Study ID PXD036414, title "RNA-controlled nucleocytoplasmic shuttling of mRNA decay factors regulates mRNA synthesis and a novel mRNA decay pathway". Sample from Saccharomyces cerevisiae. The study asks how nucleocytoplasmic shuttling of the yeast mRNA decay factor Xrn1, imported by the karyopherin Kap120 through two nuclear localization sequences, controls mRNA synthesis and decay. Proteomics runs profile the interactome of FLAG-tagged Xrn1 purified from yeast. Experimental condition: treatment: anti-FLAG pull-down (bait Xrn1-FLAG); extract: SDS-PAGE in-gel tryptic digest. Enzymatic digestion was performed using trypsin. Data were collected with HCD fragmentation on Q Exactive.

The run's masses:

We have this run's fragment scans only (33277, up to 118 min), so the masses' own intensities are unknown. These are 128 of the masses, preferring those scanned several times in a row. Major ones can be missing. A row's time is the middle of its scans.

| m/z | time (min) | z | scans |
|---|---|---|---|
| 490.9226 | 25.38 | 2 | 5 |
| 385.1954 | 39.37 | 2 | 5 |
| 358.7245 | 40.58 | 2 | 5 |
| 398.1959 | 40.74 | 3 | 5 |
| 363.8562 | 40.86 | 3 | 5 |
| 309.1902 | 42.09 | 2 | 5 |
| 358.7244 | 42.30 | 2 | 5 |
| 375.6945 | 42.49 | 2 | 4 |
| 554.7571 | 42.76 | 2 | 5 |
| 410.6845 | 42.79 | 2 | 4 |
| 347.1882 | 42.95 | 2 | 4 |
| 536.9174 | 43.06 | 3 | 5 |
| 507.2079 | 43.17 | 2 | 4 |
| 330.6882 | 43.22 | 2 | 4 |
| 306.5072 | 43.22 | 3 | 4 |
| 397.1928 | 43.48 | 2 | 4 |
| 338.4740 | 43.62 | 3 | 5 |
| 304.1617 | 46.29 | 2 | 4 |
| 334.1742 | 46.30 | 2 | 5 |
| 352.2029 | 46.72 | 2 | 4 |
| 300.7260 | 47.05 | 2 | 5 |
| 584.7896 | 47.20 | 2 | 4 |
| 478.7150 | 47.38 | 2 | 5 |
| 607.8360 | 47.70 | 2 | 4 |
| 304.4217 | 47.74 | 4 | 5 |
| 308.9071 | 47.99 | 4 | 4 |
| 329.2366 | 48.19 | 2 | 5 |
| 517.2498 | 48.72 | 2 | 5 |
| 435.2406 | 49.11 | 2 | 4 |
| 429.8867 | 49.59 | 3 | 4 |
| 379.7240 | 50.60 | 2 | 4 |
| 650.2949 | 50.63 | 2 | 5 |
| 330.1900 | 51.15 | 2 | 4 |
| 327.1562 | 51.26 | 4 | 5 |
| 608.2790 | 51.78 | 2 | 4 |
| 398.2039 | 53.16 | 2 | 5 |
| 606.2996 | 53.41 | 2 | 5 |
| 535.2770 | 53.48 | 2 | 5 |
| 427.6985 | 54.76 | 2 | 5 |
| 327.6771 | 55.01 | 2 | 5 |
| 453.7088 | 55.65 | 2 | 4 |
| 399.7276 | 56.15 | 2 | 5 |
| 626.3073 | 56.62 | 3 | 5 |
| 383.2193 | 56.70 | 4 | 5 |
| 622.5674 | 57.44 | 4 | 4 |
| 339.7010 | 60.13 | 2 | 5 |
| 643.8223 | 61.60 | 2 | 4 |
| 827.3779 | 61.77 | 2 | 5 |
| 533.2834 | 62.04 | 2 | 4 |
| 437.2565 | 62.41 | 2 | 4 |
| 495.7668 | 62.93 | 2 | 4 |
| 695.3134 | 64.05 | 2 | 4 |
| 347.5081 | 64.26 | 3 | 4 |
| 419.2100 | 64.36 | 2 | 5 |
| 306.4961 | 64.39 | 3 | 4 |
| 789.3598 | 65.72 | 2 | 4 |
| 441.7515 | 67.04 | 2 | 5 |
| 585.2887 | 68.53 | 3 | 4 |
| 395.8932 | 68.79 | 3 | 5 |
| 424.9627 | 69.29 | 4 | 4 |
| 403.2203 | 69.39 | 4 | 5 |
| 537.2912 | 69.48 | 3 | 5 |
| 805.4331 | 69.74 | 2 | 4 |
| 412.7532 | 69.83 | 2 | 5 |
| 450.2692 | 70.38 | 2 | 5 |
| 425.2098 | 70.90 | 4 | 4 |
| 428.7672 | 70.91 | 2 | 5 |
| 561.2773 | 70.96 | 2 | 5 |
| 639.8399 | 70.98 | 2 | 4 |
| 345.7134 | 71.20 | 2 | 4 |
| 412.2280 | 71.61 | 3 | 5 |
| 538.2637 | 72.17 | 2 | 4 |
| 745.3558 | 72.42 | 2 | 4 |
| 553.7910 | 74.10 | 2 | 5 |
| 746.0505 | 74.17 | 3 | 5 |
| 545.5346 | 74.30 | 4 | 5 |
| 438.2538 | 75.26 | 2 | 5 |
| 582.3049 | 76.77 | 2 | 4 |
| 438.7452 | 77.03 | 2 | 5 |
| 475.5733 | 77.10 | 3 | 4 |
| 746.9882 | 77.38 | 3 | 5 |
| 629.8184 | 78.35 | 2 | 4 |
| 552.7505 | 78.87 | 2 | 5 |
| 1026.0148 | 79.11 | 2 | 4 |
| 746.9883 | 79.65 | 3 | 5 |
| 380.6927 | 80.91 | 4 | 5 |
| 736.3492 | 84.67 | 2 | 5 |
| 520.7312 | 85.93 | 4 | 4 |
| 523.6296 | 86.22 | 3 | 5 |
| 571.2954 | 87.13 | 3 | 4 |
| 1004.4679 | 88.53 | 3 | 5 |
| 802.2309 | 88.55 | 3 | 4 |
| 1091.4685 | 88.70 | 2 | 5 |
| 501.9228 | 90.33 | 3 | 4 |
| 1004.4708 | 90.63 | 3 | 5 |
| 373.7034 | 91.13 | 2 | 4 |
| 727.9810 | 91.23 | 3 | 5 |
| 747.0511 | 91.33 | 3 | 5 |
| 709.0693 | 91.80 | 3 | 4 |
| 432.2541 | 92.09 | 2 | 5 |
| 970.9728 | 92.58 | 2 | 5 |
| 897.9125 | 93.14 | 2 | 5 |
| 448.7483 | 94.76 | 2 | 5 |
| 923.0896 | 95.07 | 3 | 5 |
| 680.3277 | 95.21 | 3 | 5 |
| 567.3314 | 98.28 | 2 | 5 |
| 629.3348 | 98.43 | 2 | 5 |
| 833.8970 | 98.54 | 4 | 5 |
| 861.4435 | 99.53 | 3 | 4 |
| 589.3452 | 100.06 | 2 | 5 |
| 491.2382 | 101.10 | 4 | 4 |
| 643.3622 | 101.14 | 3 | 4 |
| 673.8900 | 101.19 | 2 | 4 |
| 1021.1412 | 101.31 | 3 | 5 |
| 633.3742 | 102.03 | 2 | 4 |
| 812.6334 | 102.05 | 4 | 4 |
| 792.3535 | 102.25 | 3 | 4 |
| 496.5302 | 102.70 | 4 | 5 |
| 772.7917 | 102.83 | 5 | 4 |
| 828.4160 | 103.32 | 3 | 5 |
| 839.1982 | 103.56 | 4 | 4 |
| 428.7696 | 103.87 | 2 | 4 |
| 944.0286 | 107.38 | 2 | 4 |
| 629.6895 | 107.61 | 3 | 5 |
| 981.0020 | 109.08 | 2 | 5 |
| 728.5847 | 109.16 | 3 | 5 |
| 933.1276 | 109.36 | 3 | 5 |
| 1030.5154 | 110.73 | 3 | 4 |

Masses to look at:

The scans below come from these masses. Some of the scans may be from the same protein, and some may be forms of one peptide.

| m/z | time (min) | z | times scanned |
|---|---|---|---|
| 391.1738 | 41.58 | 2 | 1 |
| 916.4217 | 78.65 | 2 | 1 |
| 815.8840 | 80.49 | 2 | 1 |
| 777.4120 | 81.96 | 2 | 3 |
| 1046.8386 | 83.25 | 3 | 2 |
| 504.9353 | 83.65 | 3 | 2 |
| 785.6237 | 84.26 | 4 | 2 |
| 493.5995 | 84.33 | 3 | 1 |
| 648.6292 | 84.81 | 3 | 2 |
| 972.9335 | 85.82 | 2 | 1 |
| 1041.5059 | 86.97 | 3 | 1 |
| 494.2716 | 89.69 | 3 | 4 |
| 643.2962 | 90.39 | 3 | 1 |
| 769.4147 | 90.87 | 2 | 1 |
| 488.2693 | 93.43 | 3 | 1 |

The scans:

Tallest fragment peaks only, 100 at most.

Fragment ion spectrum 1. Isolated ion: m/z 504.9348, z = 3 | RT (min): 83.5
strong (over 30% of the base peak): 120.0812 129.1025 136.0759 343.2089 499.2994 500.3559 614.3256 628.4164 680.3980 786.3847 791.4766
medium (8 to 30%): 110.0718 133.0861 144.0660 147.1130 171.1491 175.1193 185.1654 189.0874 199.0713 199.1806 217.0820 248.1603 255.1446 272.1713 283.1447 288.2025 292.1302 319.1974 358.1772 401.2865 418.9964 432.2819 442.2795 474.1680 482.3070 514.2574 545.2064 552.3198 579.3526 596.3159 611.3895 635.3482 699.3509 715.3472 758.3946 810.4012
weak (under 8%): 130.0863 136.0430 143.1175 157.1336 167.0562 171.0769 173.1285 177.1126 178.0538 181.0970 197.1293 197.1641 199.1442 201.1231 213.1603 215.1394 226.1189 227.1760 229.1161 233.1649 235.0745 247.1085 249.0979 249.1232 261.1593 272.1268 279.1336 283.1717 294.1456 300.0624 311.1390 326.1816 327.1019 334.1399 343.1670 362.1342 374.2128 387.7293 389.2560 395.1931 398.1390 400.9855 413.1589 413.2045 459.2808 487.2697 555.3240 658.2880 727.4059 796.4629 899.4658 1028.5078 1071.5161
Peak labels:
175.12,y1
272.17,y2
343.21,y3
442.28,y4
499.30,y5
614.33,y6
727.41,y7
389.26,b3
552.32,b4
715.35,b5
358.18,b5++
786.38,b6
899.47,b7
1071.52,b9
255.14,y2-NH3
326.18,y3-NH3
596.32,y6-H2O
758.39,a6
201.12,int ID-CO
229.12,int ID
233.16,int IF-CO
235.07,int M(diox)A
261.16,int IF
283.14,int FY-CO
311.14,int FY
327.10,int YM(diox)
398.14,int YM(diox)A
474.17,int FYM(diox)
545.21,int FYM(diox)A
120.08,F immonium
136.08,Y immonium
Hits: {"KIFYM(diox)AIDGVAPR": 0.90}

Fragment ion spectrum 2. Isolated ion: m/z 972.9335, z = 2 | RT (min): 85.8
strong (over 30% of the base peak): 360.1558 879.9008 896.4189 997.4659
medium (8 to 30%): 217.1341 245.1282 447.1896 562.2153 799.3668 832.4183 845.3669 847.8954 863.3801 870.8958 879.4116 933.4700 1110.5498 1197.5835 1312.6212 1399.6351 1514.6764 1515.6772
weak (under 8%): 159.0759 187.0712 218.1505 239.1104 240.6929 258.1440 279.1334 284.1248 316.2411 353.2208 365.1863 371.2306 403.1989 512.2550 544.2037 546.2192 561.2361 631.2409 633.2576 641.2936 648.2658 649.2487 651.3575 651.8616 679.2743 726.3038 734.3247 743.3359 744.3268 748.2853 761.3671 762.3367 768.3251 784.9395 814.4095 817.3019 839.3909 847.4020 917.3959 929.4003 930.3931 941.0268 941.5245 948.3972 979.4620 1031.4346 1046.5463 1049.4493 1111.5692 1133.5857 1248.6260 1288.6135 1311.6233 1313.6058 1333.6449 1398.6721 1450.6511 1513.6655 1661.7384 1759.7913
Peak labels:
218.15,y2
365.19,y3
512.26,y4
641.29,y5
799.37,y7
896.42,y8
997.47,y9
1110.55,y10
1197.58,y11
1312.62,y12
1399.64,y13
1514.68,y14
1661.74,y15
879.90,y16++
187.07,b2
284.12,b3
546.22,b5
633.26,b6
748.29,b7
948.40,b9
1049.45,b10
832.42,y8-CH4SO
933.47,y9-CH4SO
979.46,y9-H2O
1133.59,y11-CH4SO
847.90,y16-CH4SO++
870.90,y16-H2O++
817.30,b8-H2O
930.39,b9-H2O
1031.43,b10-H2O
159.08,a2
217.13,int PF-CO
245.13,int PF
360.16,int PFD
447.19,int PFDS
562.22,int PFDSN(deam)
649.25,int PFDSN(deam)S
679.27,int PGTEFM(ox)
1515.68,y14 iso1
Hits: {"GEPFDSN(deam)SITPGTEFM(ox)AK": 0.99}

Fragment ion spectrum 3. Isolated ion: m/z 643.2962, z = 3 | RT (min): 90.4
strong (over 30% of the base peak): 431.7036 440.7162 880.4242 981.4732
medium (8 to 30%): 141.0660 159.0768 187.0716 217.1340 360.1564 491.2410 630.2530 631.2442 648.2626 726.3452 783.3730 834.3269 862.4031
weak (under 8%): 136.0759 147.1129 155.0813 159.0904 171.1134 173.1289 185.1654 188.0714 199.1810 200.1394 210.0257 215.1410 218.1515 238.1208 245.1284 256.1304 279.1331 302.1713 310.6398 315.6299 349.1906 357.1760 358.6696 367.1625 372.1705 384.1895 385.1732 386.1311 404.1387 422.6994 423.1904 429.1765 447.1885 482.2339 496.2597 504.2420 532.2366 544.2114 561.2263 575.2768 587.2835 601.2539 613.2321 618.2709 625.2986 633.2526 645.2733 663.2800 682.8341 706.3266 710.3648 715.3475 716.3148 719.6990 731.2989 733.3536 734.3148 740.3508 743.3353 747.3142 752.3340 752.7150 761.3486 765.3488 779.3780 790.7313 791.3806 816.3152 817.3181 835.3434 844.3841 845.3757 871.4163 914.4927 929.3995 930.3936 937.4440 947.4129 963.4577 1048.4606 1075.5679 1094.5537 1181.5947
Compared with scan 2, the neutral mass is about 16.99 Da lighter. The peaks in common include that scan's b2, b6 and y2. Moved by the same mass, divided by the ion's charge: scan 2's y16++ to 871.42.
Peak labels:
147.11,y1
218.15,y2
349.19,y3
496.26,y4
625.30,y5
726.35,y6
783.37,y7
880.42,y8
440.72,y8++
981.47,y9
491.24,y9++
1094.55,y10
1181.59,y11
871.42,y16++
187.07,b2
633.25,b6
834.33,b8
947.41,b9
1048.46,b10
200.14,y2-H2O
963.46,y9-H2O
482.23,y9-H2O++
682.83,y13-H2O++
740.35,y14-H2O++
816.32,b8-H2O
929.40,b9-H2O
930.39,b9-NH3
159.08,a2
256.13,a3
155.08,int PG
215.14,int IT
217.13,int PF-CO
245.13,int PF
302.17,int SIT
357.18,int TPGT
360.16,int PFD
385.17,int PGTE
404.14,int DSNS
447.19,int PFDS
648.26,int PFDSNS
663.28,int PGTEFM
Hits: {"GEPFDSNSITPGTEFMAK": 0.99}

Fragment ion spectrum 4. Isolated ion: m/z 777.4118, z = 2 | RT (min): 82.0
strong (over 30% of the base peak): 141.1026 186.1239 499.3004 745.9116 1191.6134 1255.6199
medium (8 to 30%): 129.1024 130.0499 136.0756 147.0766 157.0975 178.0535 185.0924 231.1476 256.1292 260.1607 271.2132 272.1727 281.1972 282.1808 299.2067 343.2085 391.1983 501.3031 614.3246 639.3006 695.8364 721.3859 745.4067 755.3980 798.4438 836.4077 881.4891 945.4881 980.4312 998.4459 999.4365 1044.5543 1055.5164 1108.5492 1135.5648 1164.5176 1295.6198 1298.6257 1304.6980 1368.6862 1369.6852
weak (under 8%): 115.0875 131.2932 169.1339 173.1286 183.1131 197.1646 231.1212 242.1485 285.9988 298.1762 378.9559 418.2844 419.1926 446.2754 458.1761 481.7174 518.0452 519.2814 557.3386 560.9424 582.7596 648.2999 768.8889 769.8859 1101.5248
Compared with scan 1, this peptide measures about 41.03 Da heavier. Recurring here: that scan's y2, y3, y5 and y6.
Peak labels:
272.17,y2
343.21,y3
499.30,y5
614.32,y6
798.44,y8
945.49,y9
1108.55,y10
1255.62,y11
1368.69,y12
299.21,b2
446.28,b3
1055.52,b8
1191.61,y11-CH4SO
1304.70,y12-CH4SO
281.20,b2-H2O
282.18,b2-NH3
271.21,a2
418.28,a3
745.41,precursor-CH4SO++
768.89,precursor-NH3++
458.18,int FYM(ox)
136.08,Y immonium
745.91,precursor-CH4SO++ iso1
1369.69,y12 iso1
Hits: {"K(cam)IFYM(ox)AIDGVAPR": 0.75, "(cam)-KIFYM(ox)AIDGVAPR": 0.15}
The site of the modification is ambiguous.

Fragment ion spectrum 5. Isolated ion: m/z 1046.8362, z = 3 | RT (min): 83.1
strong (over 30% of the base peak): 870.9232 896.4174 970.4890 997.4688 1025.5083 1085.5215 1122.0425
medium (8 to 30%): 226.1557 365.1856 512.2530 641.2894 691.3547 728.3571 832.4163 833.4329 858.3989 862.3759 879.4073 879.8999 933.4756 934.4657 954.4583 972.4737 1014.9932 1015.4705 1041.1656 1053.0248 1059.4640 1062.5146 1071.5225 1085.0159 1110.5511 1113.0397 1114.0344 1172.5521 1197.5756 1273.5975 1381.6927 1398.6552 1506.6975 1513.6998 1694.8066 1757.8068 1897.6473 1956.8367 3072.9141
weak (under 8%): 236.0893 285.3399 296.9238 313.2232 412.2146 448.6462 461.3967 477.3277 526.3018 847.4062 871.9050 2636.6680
Compared with scan 2, this peptide measures about 1193.63 Da heavier. Shared peaks include that scan's y3, y4, y5, y8, y9, y10 and y11.
Peak labels:
365.19,y3
512.25,y4
641.29,y5
896.42,y8
997.47,y9
1110.55,y10
1197.58,y11
1398.66,y13
1513.70,y14
1757.81,y16
879.41,y16++
1085.02,y20++
313.22,b3
728.36,b7
970.49,b9
1381.69,b13
691.35,b13++
870.92,b16++
1014.99,b19++
1071.52,b20++
1122.04,b21++
832.42,y8-CH4SO
847.41,y16-CH4SO++
1062.51,b20-H2O++
1113.04,b21-H2O++
1025.51,precursor-CH4SO+++
1041.17,precursor-NH3+++
226.16,int PK
1085.52,y20++ iso1
Hits: {"KAIENGDEIPKGEPFDSNSITPGTEFM(ox)AK": 0.90}

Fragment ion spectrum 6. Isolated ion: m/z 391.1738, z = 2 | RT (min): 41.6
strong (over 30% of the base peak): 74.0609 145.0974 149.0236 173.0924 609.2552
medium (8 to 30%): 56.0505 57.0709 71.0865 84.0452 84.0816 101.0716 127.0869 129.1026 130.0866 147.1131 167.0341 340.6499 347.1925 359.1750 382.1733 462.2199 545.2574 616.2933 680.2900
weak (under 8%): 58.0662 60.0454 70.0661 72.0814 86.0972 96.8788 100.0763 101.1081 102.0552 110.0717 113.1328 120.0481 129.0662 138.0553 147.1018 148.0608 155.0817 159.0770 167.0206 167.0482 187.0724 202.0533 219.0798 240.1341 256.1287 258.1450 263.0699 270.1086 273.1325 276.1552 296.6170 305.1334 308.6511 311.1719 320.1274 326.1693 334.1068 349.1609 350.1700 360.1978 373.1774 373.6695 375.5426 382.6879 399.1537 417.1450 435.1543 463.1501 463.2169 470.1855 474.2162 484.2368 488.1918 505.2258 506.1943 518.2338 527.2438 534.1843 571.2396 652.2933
Peak labels:
147.11,y1
276.16,y2
347.19,y3
462.22,y4
609.26,y5
305.13,y5++
680.29,y6
340.65,y6++
173.09,b2
320.13,b3
435.15,b4
506.19,b5
129.10,y1-H2O
130.09,y1-NH3
258.15,y2-H2O
545.26,y5-CH4SO
273.13,y5-CH4SO++
296.62,y5-NH3++
616.29,y6-CH4SO
308.65,y6-CH4SO++
155.08,b2-H2O
256.13,b3-CH4SO
417.15,b4-H2O
571.24,b6-CH4SO
74.06,a1
145.10,a2
359.18,precursor-CH4SO++
159.08,int DA-CO
187.07,int DA
219.08,int AM(ox)
263.07,int M(ox)D
334.11,int AM(ox)D
463.15,int M(ox)DAE
84.05,E-H2O immonium
84.08,K-NH3 immonium
101.11,K immonium
102.06,E immonium
Hits: {"TAM(ox)DAEK": 0.99}

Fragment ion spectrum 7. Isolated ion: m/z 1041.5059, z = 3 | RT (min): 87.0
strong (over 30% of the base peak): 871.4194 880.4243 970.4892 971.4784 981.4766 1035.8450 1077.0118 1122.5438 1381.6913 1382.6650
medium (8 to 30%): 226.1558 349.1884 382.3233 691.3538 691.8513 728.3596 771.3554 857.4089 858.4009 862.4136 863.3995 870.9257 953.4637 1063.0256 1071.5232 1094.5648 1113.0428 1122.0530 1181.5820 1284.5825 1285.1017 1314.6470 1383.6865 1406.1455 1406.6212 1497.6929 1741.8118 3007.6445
Against scan 5, this peptide measures about 15.99 Da lighter. Recurring here: scan 5's b7, b9, b13, b13++, b16++, b20++ and b21++. Shifted by that mass: scan 5's y3 to 349.19, y8 to 880.42, y9 to 981.48, y10 to 1094.56, y11 to 1181.58.
Peak labels:
349.19,y3
880.42,y8
981.48,y9
1094.56,y10
1181.58,y11
1382.67,y13
1497.69,y14
1741.81,y16
871.42,y16++
1077.01,y20++
728.36,b7
857.41,b8
970.49,b9
1381.69,b13
691.35,b13++
870.93,b16++
971.48,b18++
1071.52,b20++
1122.05,b21++
862.41,y8-H2O
863.40,y8-NH3
953.46,b9-NH3
1063.03,b20-NH3++
1113.04,b21-H2O++
1035.85,precursor-NH3+++
226.16,int PK
691.85,b13++ iso1
Hits: {"KAIENGDEIPKGEPFDSNSITPGTEFMAK": 0.90}

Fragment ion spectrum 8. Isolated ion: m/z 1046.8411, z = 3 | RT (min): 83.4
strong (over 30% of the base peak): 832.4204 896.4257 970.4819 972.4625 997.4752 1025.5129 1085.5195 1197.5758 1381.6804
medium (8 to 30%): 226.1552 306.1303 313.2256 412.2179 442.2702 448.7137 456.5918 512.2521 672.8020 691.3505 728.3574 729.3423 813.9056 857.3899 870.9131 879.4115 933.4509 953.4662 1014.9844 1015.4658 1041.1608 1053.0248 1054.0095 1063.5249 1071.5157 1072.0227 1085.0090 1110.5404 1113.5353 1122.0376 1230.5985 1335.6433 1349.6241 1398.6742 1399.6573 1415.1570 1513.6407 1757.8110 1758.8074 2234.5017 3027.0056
Same precursor as scan 5 and at about the same time. The peaks in common include scan 5's y8, y9, y10, y11, y13, y16, y16++ and y20++.
Peak labels:
512.25,y4
896.43,y8
448.71,y8++
997.48,y9
1110.54,y10
1197.58,y11
1398.67,y13
1757.81,y16
879.41,y16++
1085.01,y20++
313.23,b3
442.27,b4
728.36,b7
857.39,b8
970.48,b9
1381.68,b13
691.35,b13++
870.91,b16++
1014.98,b19++
1071.52,b20++
1122.04,b21++
832.42,y8-CH4SO
953.47,b9-NH3
1113.54,b21-NH3++
1041.16,precursor-NH3+++
226.16,int PK
412.22,int PKGE
1072.02,b20++ iso1
1085.52,y20++ iso1
1758.81,y16 iso1
Hits: {"KAIENGDEIPKGEPFDSNSITPGTEFM(ox)AK": 0.90}

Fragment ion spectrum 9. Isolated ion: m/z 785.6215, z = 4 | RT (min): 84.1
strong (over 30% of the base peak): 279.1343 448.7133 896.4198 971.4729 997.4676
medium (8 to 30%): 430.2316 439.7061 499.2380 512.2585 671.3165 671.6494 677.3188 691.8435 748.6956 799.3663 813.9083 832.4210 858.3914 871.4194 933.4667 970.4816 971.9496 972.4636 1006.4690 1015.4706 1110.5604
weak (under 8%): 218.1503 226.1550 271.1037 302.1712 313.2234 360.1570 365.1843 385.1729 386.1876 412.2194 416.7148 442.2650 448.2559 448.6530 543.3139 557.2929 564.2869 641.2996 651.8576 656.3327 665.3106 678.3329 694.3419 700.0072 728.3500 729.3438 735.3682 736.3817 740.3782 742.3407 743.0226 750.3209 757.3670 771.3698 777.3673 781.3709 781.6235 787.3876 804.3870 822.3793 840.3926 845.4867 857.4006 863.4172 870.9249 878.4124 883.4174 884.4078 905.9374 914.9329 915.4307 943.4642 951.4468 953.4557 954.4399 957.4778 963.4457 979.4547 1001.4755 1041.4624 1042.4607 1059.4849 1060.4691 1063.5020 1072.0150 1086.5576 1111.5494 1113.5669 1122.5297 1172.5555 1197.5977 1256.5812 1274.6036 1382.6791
Compared with scan 8, the neutral mass is about 0.96 Da heavier. The peaks in common include scan 8's b3, b4, y4, y8, y8++, y9, y10 and y11. Moved by the same mass, divided by the ion's charge: that scan's b13++ to 691.84, b19++ to 1015.47, b20++ to 1072.02, b21++ to 1122.53.
Peak labels:
218.15,y2
365.18,y3
512.26,y4
641.30,y5
742.34,y6
799.37,y7
896.42,y8
448.71,y8++
997.47,y9
499.24,y9++
1110.56,y10
1197.60,y11
804.39,y22+++
313.22,b3
442.27,b4
557.29,b5
729.34,b7
858.39,b8
971.47,b9
1382.68,b13
691.84,b13++
740.38,b14++
813.91,b15++
871.42,b16++
914.93,b17++
971.95,b18++
1015.47,b19++
677.32,b19+++
1072.02,b20++
1122.53,b21++
748.70,b21+++
448.26,y4-CH4SO
735.37,y7-CH4SO
832.42,y8-CH4SO
878.41,y8-H2O
416.71,y8-CH4SO++
439.71,y8-H2O++
933.47,y9-CH4SO
979.45,y9-H2O
822.38,y15-NH3++
953.46,b9-H2O
954.44,b9-NH3
905.94,b17-H2O++
963.45,b18-NH3++
1006.47,b19-H2O++
1063.50,b20-NH3++
781.37,precursor-NH3++++
226.16,int PK
302.17,int SIT
360.16,int PFD
385.17,int PGTE
412.22,int PKGE
781.62,precursor-NH3++++ iso1
915.43,b17++ iso1
Hits: {"KAIEN(deam)GDEIPKGEPFDSNSITPGTEFM(ox)AK": 0.98}

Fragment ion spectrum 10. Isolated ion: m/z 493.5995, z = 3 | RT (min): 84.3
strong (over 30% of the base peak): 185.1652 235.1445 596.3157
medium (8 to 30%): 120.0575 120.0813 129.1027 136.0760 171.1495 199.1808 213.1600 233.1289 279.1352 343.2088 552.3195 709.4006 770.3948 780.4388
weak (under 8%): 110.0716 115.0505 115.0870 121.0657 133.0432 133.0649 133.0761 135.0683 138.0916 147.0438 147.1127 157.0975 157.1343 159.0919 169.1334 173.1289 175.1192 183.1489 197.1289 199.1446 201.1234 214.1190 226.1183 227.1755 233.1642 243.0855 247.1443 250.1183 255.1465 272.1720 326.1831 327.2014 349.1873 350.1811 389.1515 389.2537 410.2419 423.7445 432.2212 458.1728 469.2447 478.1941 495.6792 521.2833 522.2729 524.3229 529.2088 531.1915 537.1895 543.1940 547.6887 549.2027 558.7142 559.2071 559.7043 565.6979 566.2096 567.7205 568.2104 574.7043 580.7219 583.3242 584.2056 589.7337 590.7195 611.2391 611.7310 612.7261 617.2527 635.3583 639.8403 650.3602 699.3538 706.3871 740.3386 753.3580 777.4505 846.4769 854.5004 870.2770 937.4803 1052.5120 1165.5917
Against scan 1, the neutral mass is about 34.01 Da lighter. The peaks in common include that scan's b3, b4, y1, y2 and y3.
Peak labels:
175.12,y1
272.17,y2
343.21,y3
596.32,y6
709.40,y7
780.44,y8
389.25,b3
552.32,b4
699.35,b5
350.18,b5++
770.39,b6
255.15,y2-NH3
326.18,y3-NH3
635.36,b5-CH4SO
753.36,b6-NH3
524.32,a4
458.17,int FYM(ox)
529.21,int FYM(ox)A
120.08,F immonium
136.08,Y immonium
Hits: {"KIFYM(ox)AID(-h2o)GVAPR": 0.85, "none of these": 0.15}

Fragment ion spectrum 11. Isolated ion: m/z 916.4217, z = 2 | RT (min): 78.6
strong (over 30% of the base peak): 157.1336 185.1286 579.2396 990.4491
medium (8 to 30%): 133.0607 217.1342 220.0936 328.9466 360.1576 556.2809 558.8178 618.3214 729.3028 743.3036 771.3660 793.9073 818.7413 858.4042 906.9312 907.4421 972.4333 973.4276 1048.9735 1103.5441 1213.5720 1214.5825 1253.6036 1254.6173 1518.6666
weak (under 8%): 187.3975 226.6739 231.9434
Peak labels:
133.06,y1
220.09,y2
579.24,y5
990.45,y9
1103.54,y10
1518.67,y14
185.13,b2
729.30,b7
1253.60,b12
972.43,y9-H2O
973.43,y9-NH3
1214.58,y11-H2O
157.13,a2
360.16,int PFD
1254.62,b12 iso1
Hits: {"AIENGDEIPKGEPFDSN": 0.90}

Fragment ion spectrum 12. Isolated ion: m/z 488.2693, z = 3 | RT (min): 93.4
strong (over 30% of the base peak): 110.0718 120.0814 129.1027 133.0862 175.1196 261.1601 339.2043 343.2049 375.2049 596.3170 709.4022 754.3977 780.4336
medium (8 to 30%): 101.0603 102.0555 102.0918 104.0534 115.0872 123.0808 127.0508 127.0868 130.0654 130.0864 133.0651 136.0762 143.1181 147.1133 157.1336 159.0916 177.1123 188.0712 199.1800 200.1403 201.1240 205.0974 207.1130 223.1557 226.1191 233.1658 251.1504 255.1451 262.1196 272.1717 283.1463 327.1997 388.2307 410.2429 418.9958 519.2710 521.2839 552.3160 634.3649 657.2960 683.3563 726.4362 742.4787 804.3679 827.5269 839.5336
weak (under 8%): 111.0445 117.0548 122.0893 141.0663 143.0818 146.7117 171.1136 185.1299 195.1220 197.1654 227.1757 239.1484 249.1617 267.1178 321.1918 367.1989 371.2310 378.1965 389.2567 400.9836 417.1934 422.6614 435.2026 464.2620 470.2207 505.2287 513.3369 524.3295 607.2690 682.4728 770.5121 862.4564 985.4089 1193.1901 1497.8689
Relative to scan 10, the neutral mass is about 15.99 Da lighter. Recurring here: that scan's b3, b4, y1, y2, y3, y6, y7 and y8. Shifted by that mass: that scan's b5 to 683.36, b6 to 754.40.
Peak labels:
175.12,y1
272.17,y2
343.20,y3
596.32,y6
709.40,y7
780.43,y8
389.26,b3
552.32,b4
683.36,b5
754.40,b6
255.15,y2-NH3
367.20,int ID(-h2o)GV
104.05,M immonium
120.08,F immonium
136.08,Y immonium
Hits: {"KIFYMAID(-h2o)GVAPR": 0.70, "none of these": 0.30}

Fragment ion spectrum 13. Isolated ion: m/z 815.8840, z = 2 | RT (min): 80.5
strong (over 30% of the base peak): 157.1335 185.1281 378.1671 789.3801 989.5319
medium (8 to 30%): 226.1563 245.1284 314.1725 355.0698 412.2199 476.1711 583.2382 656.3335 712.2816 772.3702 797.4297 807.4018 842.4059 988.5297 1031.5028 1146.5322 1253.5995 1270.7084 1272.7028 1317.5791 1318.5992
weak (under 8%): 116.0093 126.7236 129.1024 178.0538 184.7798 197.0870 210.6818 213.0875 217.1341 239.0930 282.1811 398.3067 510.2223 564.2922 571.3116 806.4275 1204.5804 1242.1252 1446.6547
Relative to scan 11, this peptide measures about 201.08 Da lighter. The peaks in common include scan 11's b2 and b12. Moved by the same mass: scan 11's y5 to 378.17 (y3 here), y9 to 789.38 (y7 here), y14 to 1317.58 (y12 here).
Peak labels:
378.17,y3
789.38,y7
1031.50,y9
1146.53,y10
1317.58,y12
1446.65,y13
185.13,b2
314.17,b3
1253.60,b12
583.24,b6-NH3
712.28,b7-NH3
157.13,a2
217.13,int PF-CO
226.16,int PK
245.13,int PF
412.22,int PKGE
Hits: {"AIENGDEIPKGEPFD": 0.90}

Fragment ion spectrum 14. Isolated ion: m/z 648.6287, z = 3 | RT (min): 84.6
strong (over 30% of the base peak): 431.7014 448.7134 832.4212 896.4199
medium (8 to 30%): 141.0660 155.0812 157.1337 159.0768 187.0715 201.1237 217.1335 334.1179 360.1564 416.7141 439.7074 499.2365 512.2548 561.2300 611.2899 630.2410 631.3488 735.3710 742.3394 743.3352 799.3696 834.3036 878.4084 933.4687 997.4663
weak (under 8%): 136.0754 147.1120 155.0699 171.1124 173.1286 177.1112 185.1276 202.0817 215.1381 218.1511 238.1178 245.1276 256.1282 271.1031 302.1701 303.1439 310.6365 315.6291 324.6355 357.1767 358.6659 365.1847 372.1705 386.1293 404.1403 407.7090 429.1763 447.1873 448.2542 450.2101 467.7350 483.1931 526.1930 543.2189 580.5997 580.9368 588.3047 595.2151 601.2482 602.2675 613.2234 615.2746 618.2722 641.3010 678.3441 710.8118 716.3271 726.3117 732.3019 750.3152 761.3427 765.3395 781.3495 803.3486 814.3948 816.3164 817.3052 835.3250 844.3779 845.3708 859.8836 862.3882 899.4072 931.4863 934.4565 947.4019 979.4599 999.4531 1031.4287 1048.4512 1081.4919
Against scan 2, this peptide measures about 0.99 Da lighter. Shared peaks include scan 2's b2, y2, y3, y4, y5, y7, y8 and y9. Shifted by that mass: scan 2's b9 to 947.40, b10 to 1048.45.
Peak labels:
147.11,y1
218.15,y2
365.18,y3
512.25,y4
641.30,y5
742.34,y6
799.37,y7
896.42,y8
448.71,y8++
997.47,y9
499.24,y9++
187.07,b2
947.40,b9
1048.45,b10
201.12,y2-NH3
448.25,y4-CH4SO
678.34,y6-CH4SO
735.37,y7-CH4SO
781.35,y7-H2O
832.42,y8-CH4SO
878.41,y8-H2O
416.71,y8-CH4SO++
439.71,y8-H2O++
933.47,y9-CH4SO
979.46,y9-H2O
816.32,b8-H2O
817.31,b8-NH3
1031.43,b10-NH3
159.08,a2
256.13,a3
155.08,int PG
202.08,int SN
215.14,int IT
217.13,int PF-CO
245.13,int PF
302.17,int SIT
357.18,int TPGT
360.16,int PFD
404.14,int DSNS
447.19,int PFDS
561.23,int PFDSN
Hits: {"GEPFDSNSITPGTEFM(ox)AK": 0.99}

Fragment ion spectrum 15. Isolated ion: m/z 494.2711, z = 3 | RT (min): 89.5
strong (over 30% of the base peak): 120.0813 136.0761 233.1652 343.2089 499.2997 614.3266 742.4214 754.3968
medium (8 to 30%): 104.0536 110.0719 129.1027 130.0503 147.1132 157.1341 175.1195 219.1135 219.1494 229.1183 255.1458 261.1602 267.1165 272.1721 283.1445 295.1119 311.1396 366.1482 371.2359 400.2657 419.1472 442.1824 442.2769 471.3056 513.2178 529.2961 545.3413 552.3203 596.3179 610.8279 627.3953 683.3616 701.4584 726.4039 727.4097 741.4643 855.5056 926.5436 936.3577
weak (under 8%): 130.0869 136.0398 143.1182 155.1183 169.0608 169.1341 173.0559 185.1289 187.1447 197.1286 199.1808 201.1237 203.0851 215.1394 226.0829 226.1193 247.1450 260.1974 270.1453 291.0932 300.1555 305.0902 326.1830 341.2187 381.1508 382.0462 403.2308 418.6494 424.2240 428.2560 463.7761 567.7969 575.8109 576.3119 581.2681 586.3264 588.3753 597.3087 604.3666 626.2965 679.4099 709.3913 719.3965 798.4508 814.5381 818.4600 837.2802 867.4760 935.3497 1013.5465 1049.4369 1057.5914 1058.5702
Compared with scan 1, the neutral mass is about 31.99 Da lighter. Recurring here: scan 1's b4, y1, y2, y3, y4, y5, y6 and y7. Moved by the same mass: scan 1's b5 to 683.36, b6 to 754.40, b7 to 867.48.
Peak labels:
175.12,y1
272.17,y2
343.21,y3
442.28,y4
499.30,y5
614.33,y6
727.41,y7
798.45,y8
552.32,b4
683.36,b5
754.40,b6
867.48,b7
255.15,y2-NH3
326.18,y3-NH3
596.32,y6-H2O
726.40,a6
157.13,int AI-CO
173.06,int DG
185.13,int AI
201.12,int ID-CO
203.09,int MA
229.12,int ID
233.17,int IF-CO
261.16,int IF
267.12,int YM-CO
283.14,int FY-CO
295.11,int YM
300.16,int AID
311.14,int FY
366.15,int YMA
424.22,int IFY
442.18,int FYM
513.22,int FYMA
104.05,M immonium
120.08,F immonium
136.08,Y immonium
Hits: {"KIFYMAIDGVAPR": 0.99}

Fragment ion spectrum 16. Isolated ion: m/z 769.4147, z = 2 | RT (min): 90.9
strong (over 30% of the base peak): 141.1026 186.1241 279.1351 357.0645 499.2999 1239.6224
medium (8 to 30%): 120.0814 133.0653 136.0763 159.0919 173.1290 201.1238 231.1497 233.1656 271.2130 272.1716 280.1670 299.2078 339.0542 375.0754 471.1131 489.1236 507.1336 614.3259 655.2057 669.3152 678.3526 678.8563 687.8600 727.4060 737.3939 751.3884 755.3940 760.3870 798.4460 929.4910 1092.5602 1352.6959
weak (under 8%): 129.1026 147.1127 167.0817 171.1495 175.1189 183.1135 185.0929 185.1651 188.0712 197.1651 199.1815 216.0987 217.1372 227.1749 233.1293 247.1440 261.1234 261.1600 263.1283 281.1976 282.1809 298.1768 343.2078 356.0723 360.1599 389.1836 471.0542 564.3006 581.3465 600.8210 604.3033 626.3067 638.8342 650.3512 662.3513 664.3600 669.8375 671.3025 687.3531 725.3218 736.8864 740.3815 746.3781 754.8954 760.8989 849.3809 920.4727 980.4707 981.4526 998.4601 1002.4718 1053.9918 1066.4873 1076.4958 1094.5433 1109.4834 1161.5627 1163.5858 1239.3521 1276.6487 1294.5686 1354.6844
Against scan 15, the neutral mass is about 57.02 Da heavier. The peaks in common include scan 15's y1, y2, y3, y5, y6, y7 and y8. Shifted by that mass: that scan's b5 to 740.38.
Peak labels:
175.12,y1
272.17,y2
343.21,y3
499.30,y5
614.33,y6
727.41,y7
798.45,y8
929.49,y9
1092.56,y10
1239.62,y11
1352.70,y12
299.21,b2
740.38,b5
281.20,b2-H2O
282.18,b2-NH3
271.21,a2
760.90,precursor-NH3++
120.08,F immonium
136.08,Y immonium
Hits: {"K(cam)IFYMAIDGVAPR": 0.70, "(cam)-KIFYMAIDGVAPR": 0.15}
The site of the modification is ambiguous.

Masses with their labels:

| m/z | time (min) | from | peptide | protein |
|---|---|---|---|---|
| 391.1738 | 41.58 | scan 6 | TAM(ox)DAEK | XRN1 |
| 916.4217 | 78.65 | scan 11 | AIENGDEIPKGEPFDSN | XRN1 |
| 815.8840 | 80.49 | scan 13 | AIENGDEIPKGEPFD | XRN1 |
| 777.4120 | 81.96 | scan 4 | K(cam)IFYM(ox)AIDGVAPR (site uncertain) | XRN1 |
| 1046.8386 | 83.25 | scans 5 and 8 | KAIENGDEIPKGEPFDSNSITPGTEFM(ox)AK | XRN1 |
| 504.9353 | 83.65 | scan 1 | KIFYM(diox)AIDGVAPR | XRN1 |
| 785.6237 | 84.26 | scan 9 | KAIEN(deam)GDEIPKGEPFDSNSITPGTEFM(ox)AK | XRN1 |
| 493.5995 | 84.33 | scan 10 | KIFYM(ox)AID(-h2o)GVAPR | XRN1 |
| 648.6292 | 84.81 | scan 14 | GEPFDSNSITPGTEFM(ox)AK | XRN1 |
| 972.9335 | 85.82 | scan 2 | GEPFDSN(deam)SITPGTEFM(ox)AK | XRN1 |
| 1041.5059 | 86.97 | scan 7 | KAIENGDEIPKGEPFDSNSITPGTEFMAK | XRN1 |
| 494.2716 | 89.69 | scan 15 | KIFYMAIDGVAPR | XRN1 |
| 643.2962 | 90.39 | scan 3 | GEPFDSNSITPGTEFMAK | XRN1 |
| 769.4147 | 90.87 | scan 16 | K(cam)IFYMAIDGVAPR (site uncertain) | XRN1 |
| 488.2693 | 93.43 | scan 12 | KIFYMAID(-h2o)GVAPR (uncertain) | XRN1, if the peptide is right |

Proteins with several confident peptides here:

- Scans 1, 2, 3, 4, 5, 6, 7, 8, 9, 10, 11, 13, 14, 15 and 16: 6 peptides of 5'-3' exoribonuclease 1 (XRN1, P22147). These scans cover residues 79-91, 104-110 and 114-142 of its 1528 residues. Scan 12 may belong here too.